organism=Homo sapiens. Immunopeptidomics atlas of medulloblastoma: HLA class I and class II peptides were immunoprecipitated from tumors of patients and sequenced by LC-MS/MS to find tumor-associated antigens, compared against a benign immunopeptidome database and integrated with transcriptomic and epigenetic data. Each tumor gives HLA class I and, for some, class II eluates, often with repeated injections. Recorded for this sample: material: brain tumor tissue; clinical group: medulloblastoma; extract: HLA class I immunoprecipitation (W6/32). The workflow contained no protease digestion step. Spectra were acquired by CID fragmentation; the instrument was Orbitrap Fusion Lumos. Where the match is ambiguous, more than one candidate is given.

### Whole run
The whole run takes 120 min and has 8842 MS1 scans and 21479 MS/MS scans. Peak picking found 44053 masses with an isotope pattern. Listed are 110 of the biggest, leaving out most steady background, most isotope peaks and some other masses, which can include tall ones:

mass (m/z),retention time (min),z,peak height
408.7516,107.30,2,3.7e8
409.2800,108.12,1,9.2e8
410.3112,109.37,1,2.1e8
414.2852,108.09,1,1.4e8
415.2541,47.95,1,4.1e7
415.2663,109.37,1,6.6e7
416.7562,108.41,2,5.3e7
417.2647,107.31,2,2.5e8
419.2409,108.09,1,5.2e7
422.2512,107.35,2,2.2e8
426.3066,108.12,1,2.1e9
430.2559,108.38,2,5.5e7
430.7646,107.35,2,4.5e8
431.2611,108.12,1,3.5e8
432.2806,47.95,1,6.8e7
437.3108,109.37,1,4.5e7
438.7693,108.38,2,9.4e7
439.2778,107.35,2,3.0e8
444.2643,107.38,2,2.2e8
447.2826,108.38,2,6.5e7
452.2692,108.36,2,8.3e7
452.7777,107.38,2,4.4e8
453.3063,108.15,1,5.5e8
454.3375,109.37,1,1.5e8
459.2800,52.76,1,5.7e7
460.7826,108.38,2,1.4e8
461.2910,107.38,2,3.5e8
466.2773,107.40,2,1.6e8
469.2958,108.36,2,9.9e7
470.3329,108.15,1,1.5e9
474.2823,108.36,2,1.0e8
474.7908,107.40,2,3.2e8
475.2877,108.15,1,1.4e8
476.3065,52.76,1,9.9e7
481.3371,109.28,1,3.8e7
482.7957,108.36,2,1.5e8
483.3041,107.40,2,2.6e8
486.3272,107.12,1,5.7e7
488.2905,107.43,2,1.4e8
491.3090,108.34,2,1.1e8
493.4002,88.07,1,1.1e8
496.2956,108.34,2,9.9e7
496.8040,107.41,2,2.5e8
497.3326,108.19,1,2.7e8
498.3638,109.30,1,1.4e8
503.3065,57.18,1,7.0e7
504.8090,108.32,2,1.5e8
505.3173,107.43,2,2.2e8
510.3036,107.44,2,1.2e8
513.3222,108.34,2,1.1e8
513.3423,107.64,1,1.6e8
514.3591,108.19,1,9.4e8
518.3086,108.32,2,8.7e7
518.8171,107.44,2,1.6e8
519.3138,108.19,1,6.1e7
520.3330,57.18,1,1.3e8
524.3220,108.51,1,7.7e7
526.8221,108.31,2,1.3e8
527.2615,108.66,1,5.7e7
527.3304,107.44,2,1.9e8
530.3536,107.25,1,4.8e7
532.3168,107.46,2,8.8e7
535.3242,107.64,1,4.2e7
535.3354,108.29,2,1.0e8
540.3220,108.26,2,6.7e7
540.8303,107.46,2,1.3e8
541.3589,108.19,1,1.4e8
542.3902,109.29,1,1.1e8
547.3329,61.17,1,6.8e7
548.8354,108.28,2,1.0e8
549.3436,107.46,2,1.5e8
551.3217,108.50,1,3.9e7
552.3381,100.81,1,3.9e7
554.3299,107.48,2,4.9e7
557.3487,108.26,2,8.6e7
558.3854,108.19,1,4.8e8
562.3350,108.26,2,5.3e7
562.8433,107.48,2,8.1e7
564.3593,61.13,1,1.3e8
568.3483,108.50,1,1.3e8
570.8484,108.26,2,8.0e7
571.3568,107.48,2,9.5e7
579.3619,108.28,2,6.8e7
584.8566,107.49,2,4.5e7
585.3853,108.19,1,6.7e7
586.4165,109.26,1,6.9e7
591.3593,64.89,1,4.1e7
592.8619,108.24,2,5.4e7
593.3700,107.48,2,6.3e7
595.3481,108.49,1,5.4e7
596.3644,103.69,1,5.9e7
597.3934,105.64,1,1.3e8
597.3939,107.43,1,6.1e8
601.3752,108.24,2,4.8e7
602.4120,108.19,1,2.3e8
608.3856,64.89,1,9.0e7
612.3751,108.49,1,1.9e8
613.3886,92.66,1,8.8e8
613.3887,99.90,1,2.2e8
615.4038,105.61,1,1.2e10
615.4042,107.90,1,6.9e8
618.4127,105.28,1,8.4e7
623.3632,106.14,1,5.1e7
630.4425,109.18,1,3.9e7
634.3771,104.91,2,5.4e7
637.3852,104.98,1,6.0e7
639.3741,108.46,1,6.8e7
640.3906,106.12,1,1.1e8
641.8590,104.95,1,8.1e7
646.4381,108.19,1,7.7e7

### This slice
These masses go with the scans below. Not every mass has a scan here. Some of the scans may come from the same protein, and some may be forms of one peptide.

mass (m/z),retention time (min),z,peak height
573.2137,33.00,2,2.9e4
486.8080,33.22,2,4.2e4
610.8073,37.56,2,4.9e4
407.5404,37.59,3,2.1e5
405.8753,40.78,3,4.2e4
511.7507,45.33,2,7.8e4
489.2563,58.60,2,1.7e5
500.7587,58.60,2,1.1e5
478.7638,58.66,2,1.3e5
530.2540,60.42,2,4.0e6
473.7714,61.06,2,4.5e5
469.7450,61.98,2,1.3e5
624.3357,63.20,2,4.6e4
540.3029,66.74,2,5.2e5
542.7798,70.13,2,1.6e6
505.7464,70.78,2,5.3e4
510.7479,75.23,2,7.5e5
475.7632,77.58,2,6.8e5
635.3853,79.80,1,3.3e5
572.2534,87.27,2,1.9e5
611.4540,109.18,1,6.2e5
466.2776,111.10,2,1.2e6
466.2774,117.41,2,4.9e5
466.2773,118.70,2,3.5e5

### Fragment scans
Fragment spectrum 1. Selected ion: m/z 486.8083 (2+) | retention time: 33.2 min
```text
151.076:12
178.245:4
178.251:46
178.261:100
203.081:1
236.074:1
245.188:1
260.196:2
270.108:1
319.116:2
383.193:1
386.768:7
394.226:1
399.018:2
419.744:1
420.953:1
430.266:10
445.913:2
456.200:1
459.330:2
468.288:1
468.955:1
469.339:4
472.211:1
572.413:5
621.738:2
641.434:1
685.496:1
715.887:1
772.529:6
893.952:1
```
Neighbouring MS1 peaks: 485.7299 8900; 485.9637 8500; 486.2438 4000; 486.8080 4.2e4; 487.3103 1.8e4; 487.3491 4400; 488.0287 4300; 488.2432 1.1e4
Sequences that fit:
  AESLIAKKI, probability 90%
Source protein: T-complex protein 1 subunit beta (CCT2, P78371)
Annotated peaks: {"y(2)": 260.20, "b(3)-H2O": 270.11, "b(4)-H2O": 383.19, "y(7) 2+": 386.77, "y(4)": 459.33, "y(5)": 572.41, "y(6)": 685.50, "y(7)": 772.53}

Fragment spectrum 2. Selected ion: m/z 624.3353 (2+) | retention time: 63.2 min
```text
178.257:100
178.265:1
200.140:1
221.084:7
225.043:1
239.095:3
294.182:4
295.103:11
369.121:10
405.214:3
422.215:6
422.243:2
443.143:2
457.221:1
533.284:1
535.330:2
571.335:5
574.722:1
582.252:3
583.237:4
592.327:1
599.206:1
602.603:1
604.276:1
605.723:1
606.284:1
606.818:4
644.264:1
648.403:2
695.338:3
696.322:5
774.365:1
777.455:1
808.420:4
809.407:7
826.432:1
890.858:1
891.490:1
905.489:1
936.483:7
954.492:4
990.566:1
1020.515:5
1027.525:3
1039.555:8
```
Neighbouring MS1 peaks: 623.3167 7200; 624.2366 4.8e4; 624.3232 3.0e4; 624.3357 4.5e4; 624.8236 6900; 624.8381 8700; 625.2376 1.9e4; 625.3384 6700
Sequences that fit:
  QEVNELLQKF, probability 99%
Source protein: Ankycorbin (RAI14, Q9P0K7)
Annotated peaks: {"y(2)": 294.18, "y(3)-NH3": 405.21, "y(3)": 422.24, "b(9)-NH3 2+": 533.28, "y(4)": 535.33, "b(5)-H2O": 582.25, "b(5)-NH3": 583.24, "y(5)": 648.40, "b(6)-H2O": 695.34, "b(6)-NH3": 696.32, "y(6)": 777.46, "b(7)-H2O": 808.42, "b(7)-NH3": 809.41, "b(7)": 826.43, "y(7)": 891.49, "b(8)-H2O": 936.48, "b(8)": 954.49, "y(8)": 990.57}

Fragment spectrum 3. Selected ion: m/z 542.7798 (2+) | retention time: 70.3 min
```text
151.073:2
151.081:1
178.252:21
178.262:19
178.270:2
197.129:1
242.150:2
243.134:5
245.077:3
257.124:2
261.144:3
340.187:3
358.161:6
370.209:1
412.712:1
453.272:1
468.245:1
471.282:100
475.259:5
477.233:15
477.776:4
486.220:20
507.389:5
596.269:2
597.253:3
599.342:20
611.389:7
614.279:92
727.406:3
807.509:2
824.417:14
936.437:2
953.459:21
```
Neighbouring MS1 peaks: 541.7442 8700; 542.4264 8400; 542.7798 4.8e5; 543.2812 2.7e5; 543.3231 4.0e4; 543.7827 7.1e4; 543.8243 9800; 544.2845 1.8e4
Sequences that fit:
  DELQQPLEL, probability 99%
Source protein: Signal transducer and activator of transcription 2 (STAT2, P52630)
Annotated peaks: {"int. LQ": 242.15, "y(2)-H2O": 243.13, "b(2)": 245.08, "int. QQ": 257.12, "y(2)": 261.14, "int. PLE": 340.19, "b(3)": 358.16, "int. LQQ": 370.21, "y(4)-H2O": 453.27, "int. QPLE": 468.25, "y(4)": 471.28, "b(4)": 486.22, "b(5)-H2O": 596.27, "b(5)-NH3": 597.25, "y(5)": 599.34, "b(5)": 614.28, "y(6)": 727.41, "b(7)": 824.42, "b(8)-NH3": 936.44, "b(8)": 953.46}

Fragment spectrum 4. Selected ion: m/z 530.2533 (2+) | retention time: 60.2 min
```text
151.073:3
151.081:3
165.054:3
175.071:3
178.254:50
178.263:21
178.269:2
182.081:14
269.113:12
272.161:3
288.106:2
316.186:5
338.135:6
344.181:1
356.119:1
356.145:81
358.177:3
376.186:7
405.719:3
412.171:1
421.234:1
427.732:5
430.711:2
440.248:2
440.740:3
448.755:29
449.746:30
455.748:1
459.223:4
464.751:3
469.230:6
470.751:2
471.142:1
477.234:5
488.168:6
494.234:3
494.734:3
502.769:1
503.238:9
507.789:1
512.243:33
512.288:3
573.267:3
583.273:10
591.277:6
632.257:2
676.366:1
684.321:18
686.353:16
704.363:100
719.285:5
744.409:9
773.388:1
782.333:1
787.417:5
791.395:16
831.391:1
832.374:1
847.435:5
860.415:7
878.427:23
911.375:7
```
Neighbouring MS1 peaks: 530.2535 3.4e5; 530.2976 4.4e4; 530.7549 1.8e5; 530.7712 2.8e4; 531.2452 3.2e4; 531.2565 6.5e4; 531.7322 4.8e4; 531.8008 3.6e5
Sequences that fit:
  EVFTGGISSY, probability 99%
Source protein: Terminal nucleotidyltransferase 4A (TENT4A, Q5XG87)
Annotated peaks: {"int. SS": 175.07, "y(1)": 182.08, "y(2)": 269.11, "y(3)-H2O": 338.14, "y(3)": 356.15, "b(3)-H2O": 358.18, "b(3)": 376.19, "b(4)-H2O": 459.22, "y(4)": 469.23, "b(4)": 477.23, "b(6)-H2O": 573.27, "y(6)": 583.27, "b(6)": 591.28, "a(7)": 676.37, "y(7)": 684.32, "b(7)-H2O": 686.35, "b(7)": 704.36, "b(8)-H2O": 773.39, "b(8)": 791.40, "y(8)": 831.39, "b(9)-H2O": 860.42, "b(9)": 878.43}

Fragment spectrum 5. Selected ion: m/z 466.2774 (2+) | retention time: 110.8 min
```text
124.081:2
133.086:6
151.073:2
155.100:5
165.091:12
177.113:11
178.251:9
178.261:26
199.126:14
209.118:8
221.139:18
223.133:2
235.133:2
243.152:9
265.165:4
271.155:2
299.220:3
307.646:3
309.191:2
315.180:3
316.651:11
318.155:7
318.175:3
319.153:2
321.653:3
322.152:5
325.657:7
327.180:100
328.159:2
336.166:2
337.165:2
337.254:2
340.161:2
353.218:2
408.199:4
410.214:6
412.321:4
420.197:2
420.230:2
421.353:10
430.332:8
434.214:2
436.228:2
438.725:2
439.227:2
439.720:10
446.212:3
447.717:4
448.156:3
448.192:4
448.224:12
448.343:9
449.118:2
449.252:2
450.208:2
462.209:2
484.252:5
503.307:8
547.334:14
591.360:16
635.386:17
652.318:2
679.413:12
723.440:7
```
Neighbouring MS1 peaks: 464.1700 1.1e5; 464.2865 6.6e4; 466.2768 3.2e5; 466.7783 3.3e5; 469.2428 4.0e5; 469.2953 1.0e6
Sequences that fit: no peptide assigned

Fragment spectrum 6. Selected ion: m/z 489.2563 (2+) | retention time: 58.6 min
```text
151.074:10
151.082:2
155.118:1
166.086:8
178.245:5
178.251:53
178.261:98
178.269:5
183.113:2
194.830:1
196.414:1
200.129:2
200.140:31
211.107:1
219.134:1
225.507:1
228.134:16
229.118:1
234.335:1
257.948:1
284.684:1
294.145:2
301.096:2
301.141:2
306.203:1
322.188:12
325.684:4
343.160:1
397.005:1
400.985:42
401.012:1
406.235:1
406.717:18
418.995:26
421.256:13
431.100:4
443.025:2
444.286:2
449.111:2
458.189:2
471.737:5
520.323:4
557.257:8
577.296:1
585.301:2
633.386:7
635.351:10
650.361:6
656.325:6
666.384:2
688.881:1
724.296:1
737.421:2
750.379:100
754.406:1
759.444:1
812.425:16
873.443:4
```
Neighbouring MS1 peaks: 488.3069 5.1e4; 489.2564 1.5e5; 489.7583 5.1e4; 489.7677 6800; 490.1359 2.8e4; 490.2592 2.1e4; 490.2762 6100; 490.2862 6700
Sequences that fit:
  NIDDVVRF, probability 99%
Source protein: Phosphatidylinositol 3,4,5-trisphosphate 3-phosphatase and dual-specificity protein phosphatase PTEN (PTEN, P60484)
Annotated peaks: {"y(1)": 166.09, "a(2)": 200.14, "b(2)-NH3": 211.11, "b(2)": 228.13, "int. ID": 229.12, "y(2)": 322.19, "b(3)": 343.16, "b(7) 2+": 406.72, "y(3)": 421.26, "b(4)": 458.19, "y(4)": 520.32, "b(5)": 557.26, "y(5)": 635.35, "b(6)": 656.33, "y(6)": 750.38, "b(7)": 812.43}

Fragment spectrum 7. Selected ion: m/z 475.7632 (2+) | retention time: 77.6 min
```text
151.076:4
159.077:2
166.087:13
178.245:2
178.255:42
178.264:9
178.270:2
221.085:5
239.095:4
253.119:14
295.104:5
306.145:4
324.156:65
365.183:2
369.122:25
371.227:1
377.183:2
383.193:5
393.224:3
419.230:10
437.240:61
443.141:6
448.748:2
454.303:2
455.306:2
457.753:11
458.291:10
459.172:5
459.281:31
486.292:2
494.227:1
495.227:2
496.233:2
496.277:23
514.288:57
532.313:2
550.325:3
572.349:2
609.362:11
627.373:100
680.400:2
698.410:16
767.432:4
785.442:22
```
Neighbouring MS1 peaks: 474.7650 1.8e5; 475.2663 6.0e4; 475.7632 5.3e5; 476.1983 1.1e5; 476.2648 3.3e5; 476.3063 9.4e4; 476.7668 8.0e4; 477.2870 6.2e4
Sequences that fit:
  EVTAIIASF, probability 99%
Source protein: Tyrosine-protein kinase Mer (MERTK, Q12866)
Annotated peaks: {"int. AS": 159.08, "y(1)": 166.09, "y(2)": 253.12, "y(3)-H2O": 306.15, "y(3)": 324.16, "b(4)-H2O": 383.19, "y(4)-H2O": 419.23, "y(4)": 437.24, "a(5)": 486.29, "b(5)-H2O": 496.28, "b(5)": 514.29, "y(5)-H2O": 532.31, "y(5)": 550.33, "b(6)-H2O": 609.36, "b(6)": 627.37, "b(7)-H2O": 680.40, "b(7)": 698.41, "b(8)-H2O": 767.43, "b(8)": 785.44}

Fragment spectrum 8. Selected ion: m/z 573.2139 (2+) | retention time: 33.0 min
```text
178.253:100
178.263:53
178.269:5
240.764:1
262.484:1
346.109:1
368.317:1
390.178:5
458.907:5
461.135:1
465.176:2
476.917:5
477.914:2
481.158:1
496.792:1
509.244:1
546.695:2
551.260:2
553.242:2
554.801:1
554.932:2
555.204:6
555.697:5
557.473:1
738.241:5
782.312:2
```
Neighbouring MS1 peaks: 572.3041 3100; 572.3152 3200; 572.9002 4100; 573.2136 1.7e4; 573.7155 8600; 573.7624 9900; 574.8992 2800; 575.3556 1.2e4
Sequences that fit:
  ESM(ox)DNYSHF, probability 90%
Source protein: Ankycorbin (RAI14, Q9P0K7)
Annotated peaks: {"b(3)-H2O": 346.11, "y(3)": 390.18, "b(4)-H2O": 461.14, "y(7) 2+": 465.18, "y(4)": 553.24, "b(6)-H2O": 738.24, "y(6)": 782.31}

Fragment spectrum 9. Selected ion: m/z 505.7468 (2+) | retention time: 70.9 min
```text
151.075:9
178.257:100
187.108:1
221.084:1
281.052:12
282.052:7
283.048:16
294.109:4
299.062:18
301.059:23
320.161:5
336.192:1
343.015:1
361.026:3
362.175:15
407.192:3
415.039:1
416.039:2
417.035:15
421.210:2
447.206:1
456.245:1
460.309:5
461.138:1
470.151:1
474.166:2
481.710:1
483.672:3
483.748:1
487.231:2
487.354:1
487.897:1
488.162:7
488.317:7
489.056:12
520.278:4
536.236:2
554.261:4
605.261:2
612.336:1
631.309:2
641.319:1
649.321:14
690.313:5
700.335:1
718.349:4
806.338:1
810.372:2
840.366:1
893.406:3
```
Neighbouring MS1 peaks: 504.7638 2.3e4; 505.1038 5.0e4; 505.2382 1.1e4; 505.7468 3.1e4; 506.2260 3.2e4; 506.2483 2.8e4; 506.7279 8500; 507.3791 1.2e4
Sequences that fit:
  SLGYDLPM(ox)V, probability 90%
Source protein: Spectrin alpha chain, non-erythrocytic 1 (SPTAN1, Q13813)
Annotated peaks: {"y(3)": 362.18, "b(4)": 421.21, "b(5)": 536.24, "b(6)-H2O": 631.31, "b(6)": 649.32, "y(7)": 810.37, "b(8)": 893.41}

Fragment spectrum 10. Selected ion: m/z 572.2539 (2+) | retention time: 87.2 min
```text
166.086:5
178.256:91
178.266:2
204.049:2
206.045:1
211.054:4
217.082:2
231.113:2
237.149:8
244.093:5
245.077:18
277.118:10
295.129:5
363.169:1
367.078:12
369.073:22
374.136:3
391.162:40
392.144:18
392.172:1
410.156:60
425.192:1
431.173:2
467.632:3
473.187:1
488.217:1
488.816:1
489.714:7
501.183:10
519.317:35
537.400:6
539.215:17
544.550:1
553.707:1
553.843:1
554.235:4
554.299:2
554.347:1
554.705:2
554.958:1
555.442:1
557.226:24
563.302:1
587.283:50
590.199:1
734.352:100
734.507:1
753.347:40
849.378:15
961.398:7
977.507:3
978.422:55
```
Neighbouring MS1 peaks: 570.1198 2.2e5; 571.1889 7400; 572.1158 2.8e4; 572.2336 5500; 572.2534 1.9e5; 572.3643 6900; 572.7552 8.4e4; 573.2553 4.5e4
Sequences that fit:
  NEFPVFDEF, probability 99%
Source protein: Cyclic GMP-AMP synthase (CGAS, Q8N884)
Annotated peaks: {"y(1)": 166.09, "int. DE-CO": 217.08, "b(2)": 244.09, "int. DE": 245.08, "y(2)-H2O": 277.12, "y(2)": 295.13, "a(3)": 363.17, "b(3)-NH3": 374.14, "b(3)": 391.16, "y(3)-H2O": 392.14, "y(3)": 410.16, "b(4)": 488.22, "y(4)-H2O": 539.22, "y(4)": 557.23, "b(5)": 587.28, "b(6)": 734.35, "y(6)": 753.35, "b(7)": 849.38, "b(8)-NH3": 961.40, "b(8)": 978.42}

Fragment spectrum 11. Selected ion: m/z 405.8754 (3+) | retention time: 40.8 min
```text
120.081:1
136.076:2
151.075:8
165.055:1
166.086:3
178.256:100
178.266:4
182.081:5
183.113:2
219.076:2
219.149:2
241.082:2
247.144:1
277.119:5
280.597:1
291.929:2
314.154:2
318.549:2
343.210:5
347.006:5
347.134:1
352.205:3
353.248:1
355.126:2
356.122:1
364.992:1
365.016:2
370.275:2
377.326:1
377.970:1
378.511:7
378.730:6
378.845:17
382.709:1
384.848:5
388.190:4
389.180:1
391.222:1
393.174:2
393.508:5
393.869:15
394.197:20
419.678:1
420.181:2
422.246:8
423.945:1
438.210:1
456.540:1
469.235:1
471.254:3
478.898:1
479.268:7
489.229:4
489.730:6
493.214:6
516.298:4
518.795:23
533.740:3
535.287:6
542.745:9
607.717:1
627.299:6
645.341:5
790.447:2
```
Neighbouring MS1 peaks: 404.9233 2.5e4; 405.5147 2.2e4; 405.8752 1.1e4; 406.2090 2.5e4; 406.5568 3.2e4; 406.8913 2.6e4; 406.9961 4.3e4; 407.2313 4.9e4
Sequences that fit:
  EENSAILHRF, probability 90%
Source protein: Inactive histone-lysine N-methyltransferase 2E (KMT2E, Q8IZD2)
Annotated peaks: {"imm. F": 120.08, "y(1)": 166.09, "b(2)-H2O": 241.08, "y(5) 2+": 343.21, "b(3)-H2O": 355.13, "y(6) 2+": 378.73, "y(7) 2+": 422.25, "y(8) 2+": 479.27}

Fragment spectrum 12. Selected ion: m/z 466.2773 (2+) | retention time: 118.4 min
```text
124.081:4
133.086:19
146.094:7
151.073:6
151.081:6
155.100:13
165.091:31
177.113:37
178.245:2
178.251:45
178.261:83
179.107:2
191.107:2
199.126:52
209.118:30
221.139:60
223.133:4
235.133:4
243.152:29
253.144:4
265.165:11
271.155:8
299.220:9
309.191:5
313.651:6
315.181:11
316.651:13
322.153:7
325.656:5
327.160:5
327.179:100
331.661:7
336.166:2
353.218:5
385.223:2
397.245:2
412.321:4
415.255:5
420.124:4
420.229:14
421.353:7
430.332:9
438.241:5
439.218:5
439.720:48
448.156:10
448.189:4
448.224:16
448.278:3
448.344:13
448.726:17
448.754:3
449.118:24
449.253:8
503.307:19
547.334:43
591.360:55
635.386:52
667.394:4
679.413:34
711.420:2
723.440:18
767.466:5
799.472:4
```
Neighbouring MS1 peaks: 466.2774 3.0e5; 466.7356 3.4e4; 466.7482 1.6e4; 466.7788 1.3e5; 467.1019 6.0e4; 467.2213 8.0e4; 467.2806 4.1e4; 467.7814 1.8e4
Sequences that fit: no peptide assigned

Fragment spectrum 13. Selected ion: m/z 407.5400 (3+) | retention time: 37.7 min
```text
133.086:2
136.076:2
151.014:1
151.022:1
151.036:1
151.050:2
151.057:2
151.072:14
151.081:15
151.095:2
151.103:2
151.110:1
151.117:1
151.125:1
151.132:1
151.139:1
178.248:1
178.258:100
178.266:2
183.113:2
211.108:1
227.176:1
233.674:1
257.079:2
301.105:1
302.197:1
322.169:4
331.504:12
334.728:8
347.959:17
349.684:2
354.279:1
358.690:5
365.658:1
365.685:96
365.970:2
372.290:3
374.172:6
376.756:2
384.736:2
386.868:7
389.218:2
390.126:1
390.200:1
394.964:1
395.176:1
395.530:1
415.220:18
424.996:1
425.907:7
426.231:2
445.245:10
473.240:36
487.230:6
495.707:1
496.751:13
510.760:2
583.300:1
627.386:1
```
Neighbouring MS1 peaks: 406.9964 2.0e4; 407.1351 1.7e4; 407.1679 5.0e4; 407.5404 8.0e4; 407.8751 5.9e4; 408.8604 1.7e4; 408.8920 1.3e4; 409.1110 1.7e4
Sequences that fit:
  EVYVSRPSHF, probability 99%
Source protein: Signal transducer and activator of transcription 2 (STAT2, P52630)
Annotated peaks: {"imm. Y": 136.08, "b(2)-H2O": 211.11, "y(5) 2+": 322.17, "y(8) 3+": 331.50, "b(6)-H2O 2+": 358.69, "y(6) 2+": 365.69, "b(3)-H2O": 374.17, "y(7) 2+": 415.22, "b(4)-H2O": 473.24, "y(4)": 487.23, "y(8) 2+": 496.75}

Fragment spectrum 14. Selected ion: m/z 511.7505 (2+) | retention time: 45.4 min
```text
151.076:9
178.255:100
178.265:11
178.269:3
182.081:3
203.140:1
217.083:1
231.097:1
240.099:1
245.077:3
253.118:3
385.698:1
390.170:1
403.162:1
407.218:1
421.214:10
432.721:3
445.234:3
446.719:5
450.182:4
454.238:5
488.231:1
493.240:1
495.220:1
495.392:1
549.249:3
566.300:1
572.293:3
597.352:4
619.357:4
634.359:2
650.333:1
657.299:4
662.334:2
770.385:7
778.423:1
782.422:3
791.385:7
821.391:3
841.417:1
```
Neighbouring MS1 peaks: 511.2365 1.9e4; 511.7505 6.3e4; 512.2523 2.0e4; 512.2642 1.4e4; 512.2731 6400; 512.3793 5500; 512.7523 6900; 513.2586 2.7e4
Sequences that fit:
  DEKFHIAY, probability 99%
Source protein: Sestrin-1 (SESN1, Q9Y6P5)
Annotated peaks: {"y(1)": 182.08, "a(2)": 217.08, "b(2)": 245.08, "y(2)": 253.12, "b(6) 2+": 385.70, "b(7) 2+": 421.21, "y(7)-H2O 2+": 445.23, "y(7) 2+": 454.24, "y(5)": 650.33, "b(5)": 657.30, "b(6)": 770.39, "y(6)": 778.42, "b(7)": 841.42}

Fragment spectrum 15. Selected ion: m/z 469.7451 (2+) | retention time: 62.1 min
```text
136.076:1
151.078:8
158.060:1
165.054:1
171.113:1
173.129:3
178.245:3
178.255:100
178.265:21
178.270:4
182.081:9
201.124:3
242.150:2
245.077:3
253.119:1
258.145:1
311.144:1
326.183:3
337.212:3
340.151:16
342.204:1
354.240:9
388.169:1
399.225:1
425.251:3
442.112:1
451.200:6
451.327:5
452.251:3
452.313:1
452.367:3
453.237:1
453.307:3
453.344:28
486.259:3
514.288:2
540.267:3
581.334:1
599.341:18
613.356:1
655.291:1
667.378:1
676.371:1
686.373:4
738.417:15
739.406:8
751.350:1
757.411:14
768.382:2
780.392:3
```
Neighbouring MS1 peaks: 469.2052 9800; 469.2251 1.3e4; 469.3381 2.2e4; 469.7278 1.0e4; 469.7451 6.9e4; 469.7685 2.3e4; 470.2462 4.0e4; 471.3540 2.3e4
Sequences that fit:
  AVIDSLSAY, probability 99%
Source protein: Protein transport protein Sec24A (SEC24A, O95486)
Annotated peaks: {"imm. Y": 136.08, "b(2)": 171.11, "y(1)": 182.08, "y(2)": 253.12, "y(3)": 340.15, "b(4)": 399.23, "y(4)": 453.24, "b(5)": 486.26, "y(5)": 540.27, "b(6)-H2O": 581.33, "b(6)": 599.34, "y(6)": 655.29, "b(7)": 686.37, "b(8)-H2O": 739.41, "b(8)": 757.41, "y(7)": 768.38}
Probable second peptide in the scan: SLAELVHAV, charge 2, m/z 469.77; its peaks: b(2) 201.12, y(3) 326.18, y(4) 425.25, b(5) 514.29, b(6) 613.36, y(6) 667.38, y(7) 738.42

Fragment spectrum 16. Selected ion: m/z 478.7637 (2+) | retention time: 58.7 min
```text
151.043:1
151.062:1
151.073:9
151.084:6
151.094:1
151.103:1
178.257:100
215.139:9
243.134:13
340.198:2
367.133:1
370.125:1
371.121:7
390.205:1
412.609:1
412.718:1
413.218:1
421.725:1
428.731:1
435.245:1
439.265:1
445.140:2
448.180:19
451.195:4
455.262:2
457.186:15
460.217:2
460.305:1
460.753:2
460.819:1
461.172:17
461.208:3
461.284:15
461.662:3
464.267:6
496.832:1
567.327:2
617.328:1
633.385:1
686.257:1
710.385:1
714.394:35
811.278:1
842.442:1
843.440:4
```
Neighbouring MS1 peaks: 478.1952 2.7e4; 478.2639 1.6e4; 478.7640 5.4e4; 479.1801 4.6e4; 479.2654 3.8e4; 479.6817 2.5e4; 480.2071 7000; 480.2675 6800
Sequences that fit:
  IEFQVHAL, probability 99%
Source protein: Zinc finger protein 106 (ZNF106, Q9H2Y7)
Annotated peaks: {"a(2)": 215.14, "b(2)": 243.13, "y(3)": 340.20, "b(3)": 390.21, "b(7) 2+": 413.22, "y(4)": 439.27, "y(5)": 567.33, "b(5)": 617.33, "y(6)": 714.39, "y(7)": 843.44}

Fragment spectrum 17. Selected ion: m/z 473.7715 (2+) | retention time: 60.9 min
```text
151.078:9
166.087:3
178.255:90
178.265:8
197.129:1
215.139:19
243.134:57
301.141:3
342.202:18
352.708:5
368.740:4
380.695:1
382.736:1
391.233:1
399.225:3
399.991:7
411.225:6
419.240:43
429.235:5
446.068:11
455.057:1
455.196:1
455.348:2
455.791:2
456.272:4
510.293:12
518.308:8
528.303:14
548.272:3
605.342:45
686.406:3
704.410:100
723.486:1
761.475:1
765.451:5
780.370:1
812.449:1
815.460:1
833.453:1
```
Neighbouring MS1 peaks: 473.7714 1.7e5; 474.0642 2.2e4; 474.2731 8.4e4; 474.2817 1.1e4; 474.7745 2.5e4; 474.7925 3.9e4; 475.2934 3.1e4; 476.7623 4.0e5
Sequences that fit:
  IEVSVPRF, probability 99%
Source protein: Far upstream element-binding protein 3 (FUBP3, Q96I24)
Annotated peaks: {"y(1)": 166.09, "int. VP": 197.13, "a(2)": 215.14, "b(2)": 243.13, "b(3)": 342.20, "y(6) 2+": 352.71, "b(7) 2+": 391.23, "b(4)-H2O": 411.23, "y(3)": 419.24, "b(4)": 429.24, "b(5)-H2O": 510.29, "y(4)": 518.31, "b(5)": 528.30, "y(5)": 605.34, "y(6)-H2O": 686.41, "y(6)": 704.41, "y(7)": 833.45}

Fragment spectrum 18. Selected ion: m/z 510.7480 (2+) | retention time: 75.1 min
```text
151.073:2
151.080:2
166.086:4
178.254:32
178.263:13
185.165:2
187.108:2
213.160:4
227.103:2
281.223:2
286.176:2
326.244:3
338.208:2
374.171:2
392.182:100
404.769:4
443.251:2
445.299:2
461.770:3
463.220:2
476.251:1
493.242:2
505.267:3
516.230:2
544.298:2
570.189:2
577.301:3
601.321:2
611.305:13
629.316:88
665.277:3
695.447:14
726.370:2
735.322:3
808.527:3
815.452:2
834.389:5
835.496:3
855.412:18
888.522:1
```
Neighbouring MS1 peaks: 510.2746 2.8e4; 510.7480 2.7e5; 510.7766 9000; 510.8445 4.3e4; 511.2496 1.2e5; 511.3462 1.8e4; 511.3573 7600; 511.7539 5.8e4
Sequences that fit:
  SVVDDIPEF, probability 99%
Source protein: DIS3-like exonuclease 1 (DIS3L, Q8TF46)
Annotated peaks: {"y(1)": 166.09, "b(2)": 187.11, "int. PE": 227.10, "b(3)": 286.18, "y(3)-H2O": 374.17, "y(3)": 392.18, "y(4)": 505.27, "b(5)": 516.23, "a(6)": 601.32, "b(6)-H2O": 611.31, "b(6)": 629.32, "b(7)": 726.37, "y(6)": 735.32, "y(7)": 834.39, "b(8)": 855.41}

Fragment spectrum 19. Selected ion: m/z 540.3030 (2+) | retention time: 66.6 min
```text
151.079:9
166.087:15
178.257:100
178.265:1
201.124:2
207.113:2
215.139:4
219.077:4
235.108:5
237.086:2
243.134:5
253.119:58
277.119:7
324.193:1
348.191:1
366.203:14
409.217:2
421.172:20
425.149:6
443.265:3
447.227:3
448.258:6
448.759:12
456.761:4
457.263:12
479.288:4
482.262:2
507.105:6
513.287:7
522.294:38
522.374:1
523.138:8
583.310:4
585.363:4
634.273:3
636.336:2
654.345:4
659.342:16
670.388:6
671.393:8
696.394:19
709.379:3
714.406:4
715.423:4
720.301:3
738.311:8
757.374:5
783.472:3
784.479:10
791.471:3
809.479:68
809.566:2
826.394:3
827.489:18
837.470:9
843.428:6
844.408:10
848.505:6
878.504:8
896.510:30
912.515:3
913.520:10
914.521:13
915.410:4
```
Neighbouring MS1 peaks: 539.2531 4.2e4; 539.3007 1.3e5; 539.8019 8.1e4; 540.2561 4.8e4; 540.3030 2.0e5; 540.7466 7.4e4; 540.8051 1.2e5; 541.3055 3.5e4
Sequences that fit:
  EIKETLLSF, probability 99%
Source protein: T-complex protein 11-like protein 1 (TCP11L1, Q9NUJ3)
Annotated peaks: {"y(1)": 166.09, "int. LS": 201.12, "a(2)": 215.14, "y(2)-H2O": 235.11, "b(2)": 243.13, "y(2)": 253.12, "y(3)-H2O": 348.19, "y(3)": 366.20, "b(8)-H2O 2+": 448.76, "int. ETLL": 457.26, "y(4)": 479.29, "b(4)-H2O": 482.26, "b(5)-H2O": 583.31, "b(6)-H2O": 696.39, "y(6)": 709.38, "b(6)": 714.41, "b(7)-H2O": 809.48, "b(7)": 827.49, "y(7)": 837.47, "b(8)-H2O": 896.51, "b(8)": 914.52}

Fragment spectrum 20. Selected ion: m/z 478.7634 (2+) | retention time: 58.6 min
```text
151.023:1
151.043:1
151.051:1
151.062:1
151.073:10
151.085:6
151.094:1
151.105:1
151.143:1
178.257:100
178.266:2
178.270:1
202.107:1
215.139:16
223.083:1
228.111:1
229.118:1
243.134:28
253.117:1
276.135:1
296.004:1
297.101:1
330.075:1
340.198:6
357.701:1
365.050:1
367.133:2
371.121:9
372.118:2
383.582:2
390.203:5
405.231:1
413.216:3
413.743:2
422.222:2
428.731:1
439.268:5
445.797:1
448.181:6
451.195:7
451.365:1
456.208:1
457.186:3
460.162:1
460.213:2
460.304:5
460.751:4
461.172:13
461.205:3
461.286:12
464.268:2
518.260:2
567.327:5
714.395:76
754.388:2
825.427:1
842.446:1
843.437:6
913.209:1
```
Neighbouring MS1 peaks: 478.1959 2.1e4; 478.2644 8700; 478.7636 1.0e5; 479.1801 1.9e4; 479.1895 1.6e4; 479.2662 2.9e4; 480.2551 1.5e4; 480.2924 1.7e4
Same precursor as scan 16 and at about the same time. Recurring here: scan 16's b(2), b(3), b(7) 2+, y(3), y(4), y(5), y(6) and y(7).
Sequences that fit:
  IEFQVHAL, probability 99%
Source protein: Zinc finger protein 106 (ZNF106, Q9H2Y7)
Annotated peaks: {"a(2)": 215.14, "b(2)": 243.13, "int. FQ": 276.14, "y(3)": 340.20, "y(6) 2+": 357.70, "b(3)": 390.20, "b(7) 2+": 413.22, "y(7) 2+": 422.22, "y(4)": 439.27, "b(4)": 518.26, "y(5)": 567.33, "y(6)": 714.40, "b(6)": 754.39, "b(7)": 825.43, "y(7)": 843.44}

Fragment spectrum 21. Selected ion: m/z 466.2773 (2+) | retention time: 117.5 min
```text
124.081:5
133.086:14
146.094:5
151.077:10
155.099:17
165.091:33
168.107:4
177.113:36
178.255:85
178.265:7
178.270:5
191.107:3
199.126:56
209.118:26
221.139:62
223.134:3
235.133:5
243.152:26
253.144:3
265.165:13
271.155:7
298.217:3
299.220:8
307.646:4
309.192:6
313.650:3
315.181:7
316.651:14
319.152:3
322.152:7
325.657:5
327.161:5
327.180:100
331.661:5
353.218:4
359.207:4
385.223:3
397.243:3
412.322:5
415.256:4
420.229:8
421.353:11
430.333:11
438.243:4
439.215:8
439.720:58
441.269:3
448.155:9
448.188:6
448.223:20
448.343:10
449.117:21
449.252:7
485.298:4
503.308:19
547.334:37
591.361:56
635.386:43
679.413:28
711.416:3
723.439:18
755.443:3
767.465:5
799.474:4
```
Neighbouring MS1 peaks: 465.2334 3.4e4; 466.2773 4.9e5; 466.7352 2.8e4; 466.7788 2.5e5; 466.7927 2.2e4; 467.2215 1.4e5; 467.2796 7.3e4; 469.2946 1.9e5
Sequences that fit: no peptide assigned

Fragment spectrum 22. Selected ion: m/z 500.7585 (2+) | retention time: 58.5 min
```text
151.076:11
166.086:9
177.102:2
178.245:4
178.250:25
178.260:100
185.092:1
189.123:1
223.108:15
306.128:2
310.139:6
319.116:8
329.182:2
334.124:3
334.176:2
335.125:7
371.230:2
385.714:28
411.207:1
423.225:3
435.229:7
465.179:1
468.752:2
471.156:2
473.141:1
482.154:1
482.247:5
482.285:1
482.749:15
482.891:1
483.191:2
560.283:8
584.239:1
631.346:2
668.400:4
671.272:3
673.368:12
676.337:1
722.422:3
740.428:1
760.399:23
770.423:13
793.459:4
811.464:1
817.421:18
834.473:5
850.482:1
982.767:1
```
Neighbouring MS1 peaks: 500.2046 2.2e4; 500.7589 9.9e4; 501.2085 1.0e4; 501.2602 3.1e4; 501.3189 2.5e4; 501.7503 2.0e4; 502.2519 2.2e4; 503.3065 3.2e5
Sequences that fit:
  ETPLHISGF, probability 99%
Source protein: RNA-binding protein NOB1 (NOB1, Q9ULX3)
Annotated peaks: {"y(1)": 166.09, "y(2)": 223.11, "y(3)": 310.14, "y(7) 2+": 385.71, "y(4)": 423.23, "y(5)": 560.28, "y(6)": 673.37, "b(7)-H2O": 760.40, "y(7)": 770.42, "b(8)-H2O": 817.42}

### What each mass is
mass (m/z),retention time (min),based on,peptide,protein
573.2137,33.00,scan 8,ESM(ox)DNYSHF,RAI14
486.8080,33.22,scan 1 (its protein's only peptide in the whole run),AESLIAKKI,CCT2 (rests on one peptide)
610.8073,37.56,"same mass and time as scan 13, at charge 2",EVYVSRPSHF,STAT2
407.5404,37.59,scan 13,EVYVSRPSHF,STAT2
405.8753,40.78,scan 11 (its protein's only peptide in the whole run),EENSAILHRF,KMT2E (rests on one peptide)
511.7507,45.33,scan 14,DEKFHIAY,SESN1
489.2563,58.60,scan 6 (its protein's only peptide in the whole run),NIDDVVRF,PTEN (rests on one peptide)
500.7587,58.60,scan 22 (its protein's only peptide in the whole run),ETPLHISGF,NOB1 (rests on one peptide)
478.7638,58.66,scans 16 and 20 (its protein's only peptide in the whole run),IEFQVHAL,ZNF106 (rests on one peptide)
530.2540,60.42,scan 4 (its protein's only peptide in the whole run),EVFTGGISSY,TENT4A (rests on one peptide)
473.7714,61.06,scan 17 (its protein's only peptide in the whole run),IEVSVPRF,FUBP3 (rests on one peptide)
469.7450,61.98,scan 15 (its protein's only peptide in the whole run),AVIDSLSAY,SEC24A (rests on one peptide)
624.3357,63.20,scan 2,QEVNELLQKF,RAI14
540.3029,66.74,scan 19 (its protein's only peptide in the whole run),EIKETLLSF,TCP11L1 (rests on one peptide)
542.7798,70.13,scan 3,DELQQPLEL,STAT2
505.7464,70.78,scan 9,SLGYDLPM(ox)V,SPTAN1
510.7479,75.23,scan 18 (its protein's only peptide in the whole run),SVVDDIPEF,DIS3L (rests on one peptide)
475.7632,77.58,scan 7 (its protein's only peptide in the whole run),EVTAIIASF,MERTK (rests on one peptide)
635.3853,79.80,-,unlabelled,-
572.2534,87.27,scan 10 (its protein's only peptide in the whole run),NEFPVFDEF,CGAS (rests on one peptide)
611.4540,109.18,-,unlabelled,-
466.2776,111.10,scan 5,"probably an ethoxylated polymer, one of a series 44.026 Da apart in neutral mass",-
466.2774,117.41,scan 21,unlabelled,-
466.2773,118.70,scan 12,unlabelled,-

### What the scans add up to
- Scans 2 and 8: 2 peptides of Ankycorbin (RAI14, Q9P0K7). These scans cover residues 514-522 and 847-856 of its 980 residues.
- Scans 3 and 13: 2 peptides of Signal transducer and activator of transcription 2 (STAT2, P52630). These scans cover residues 704-712 and 831-840 of its 851 residues.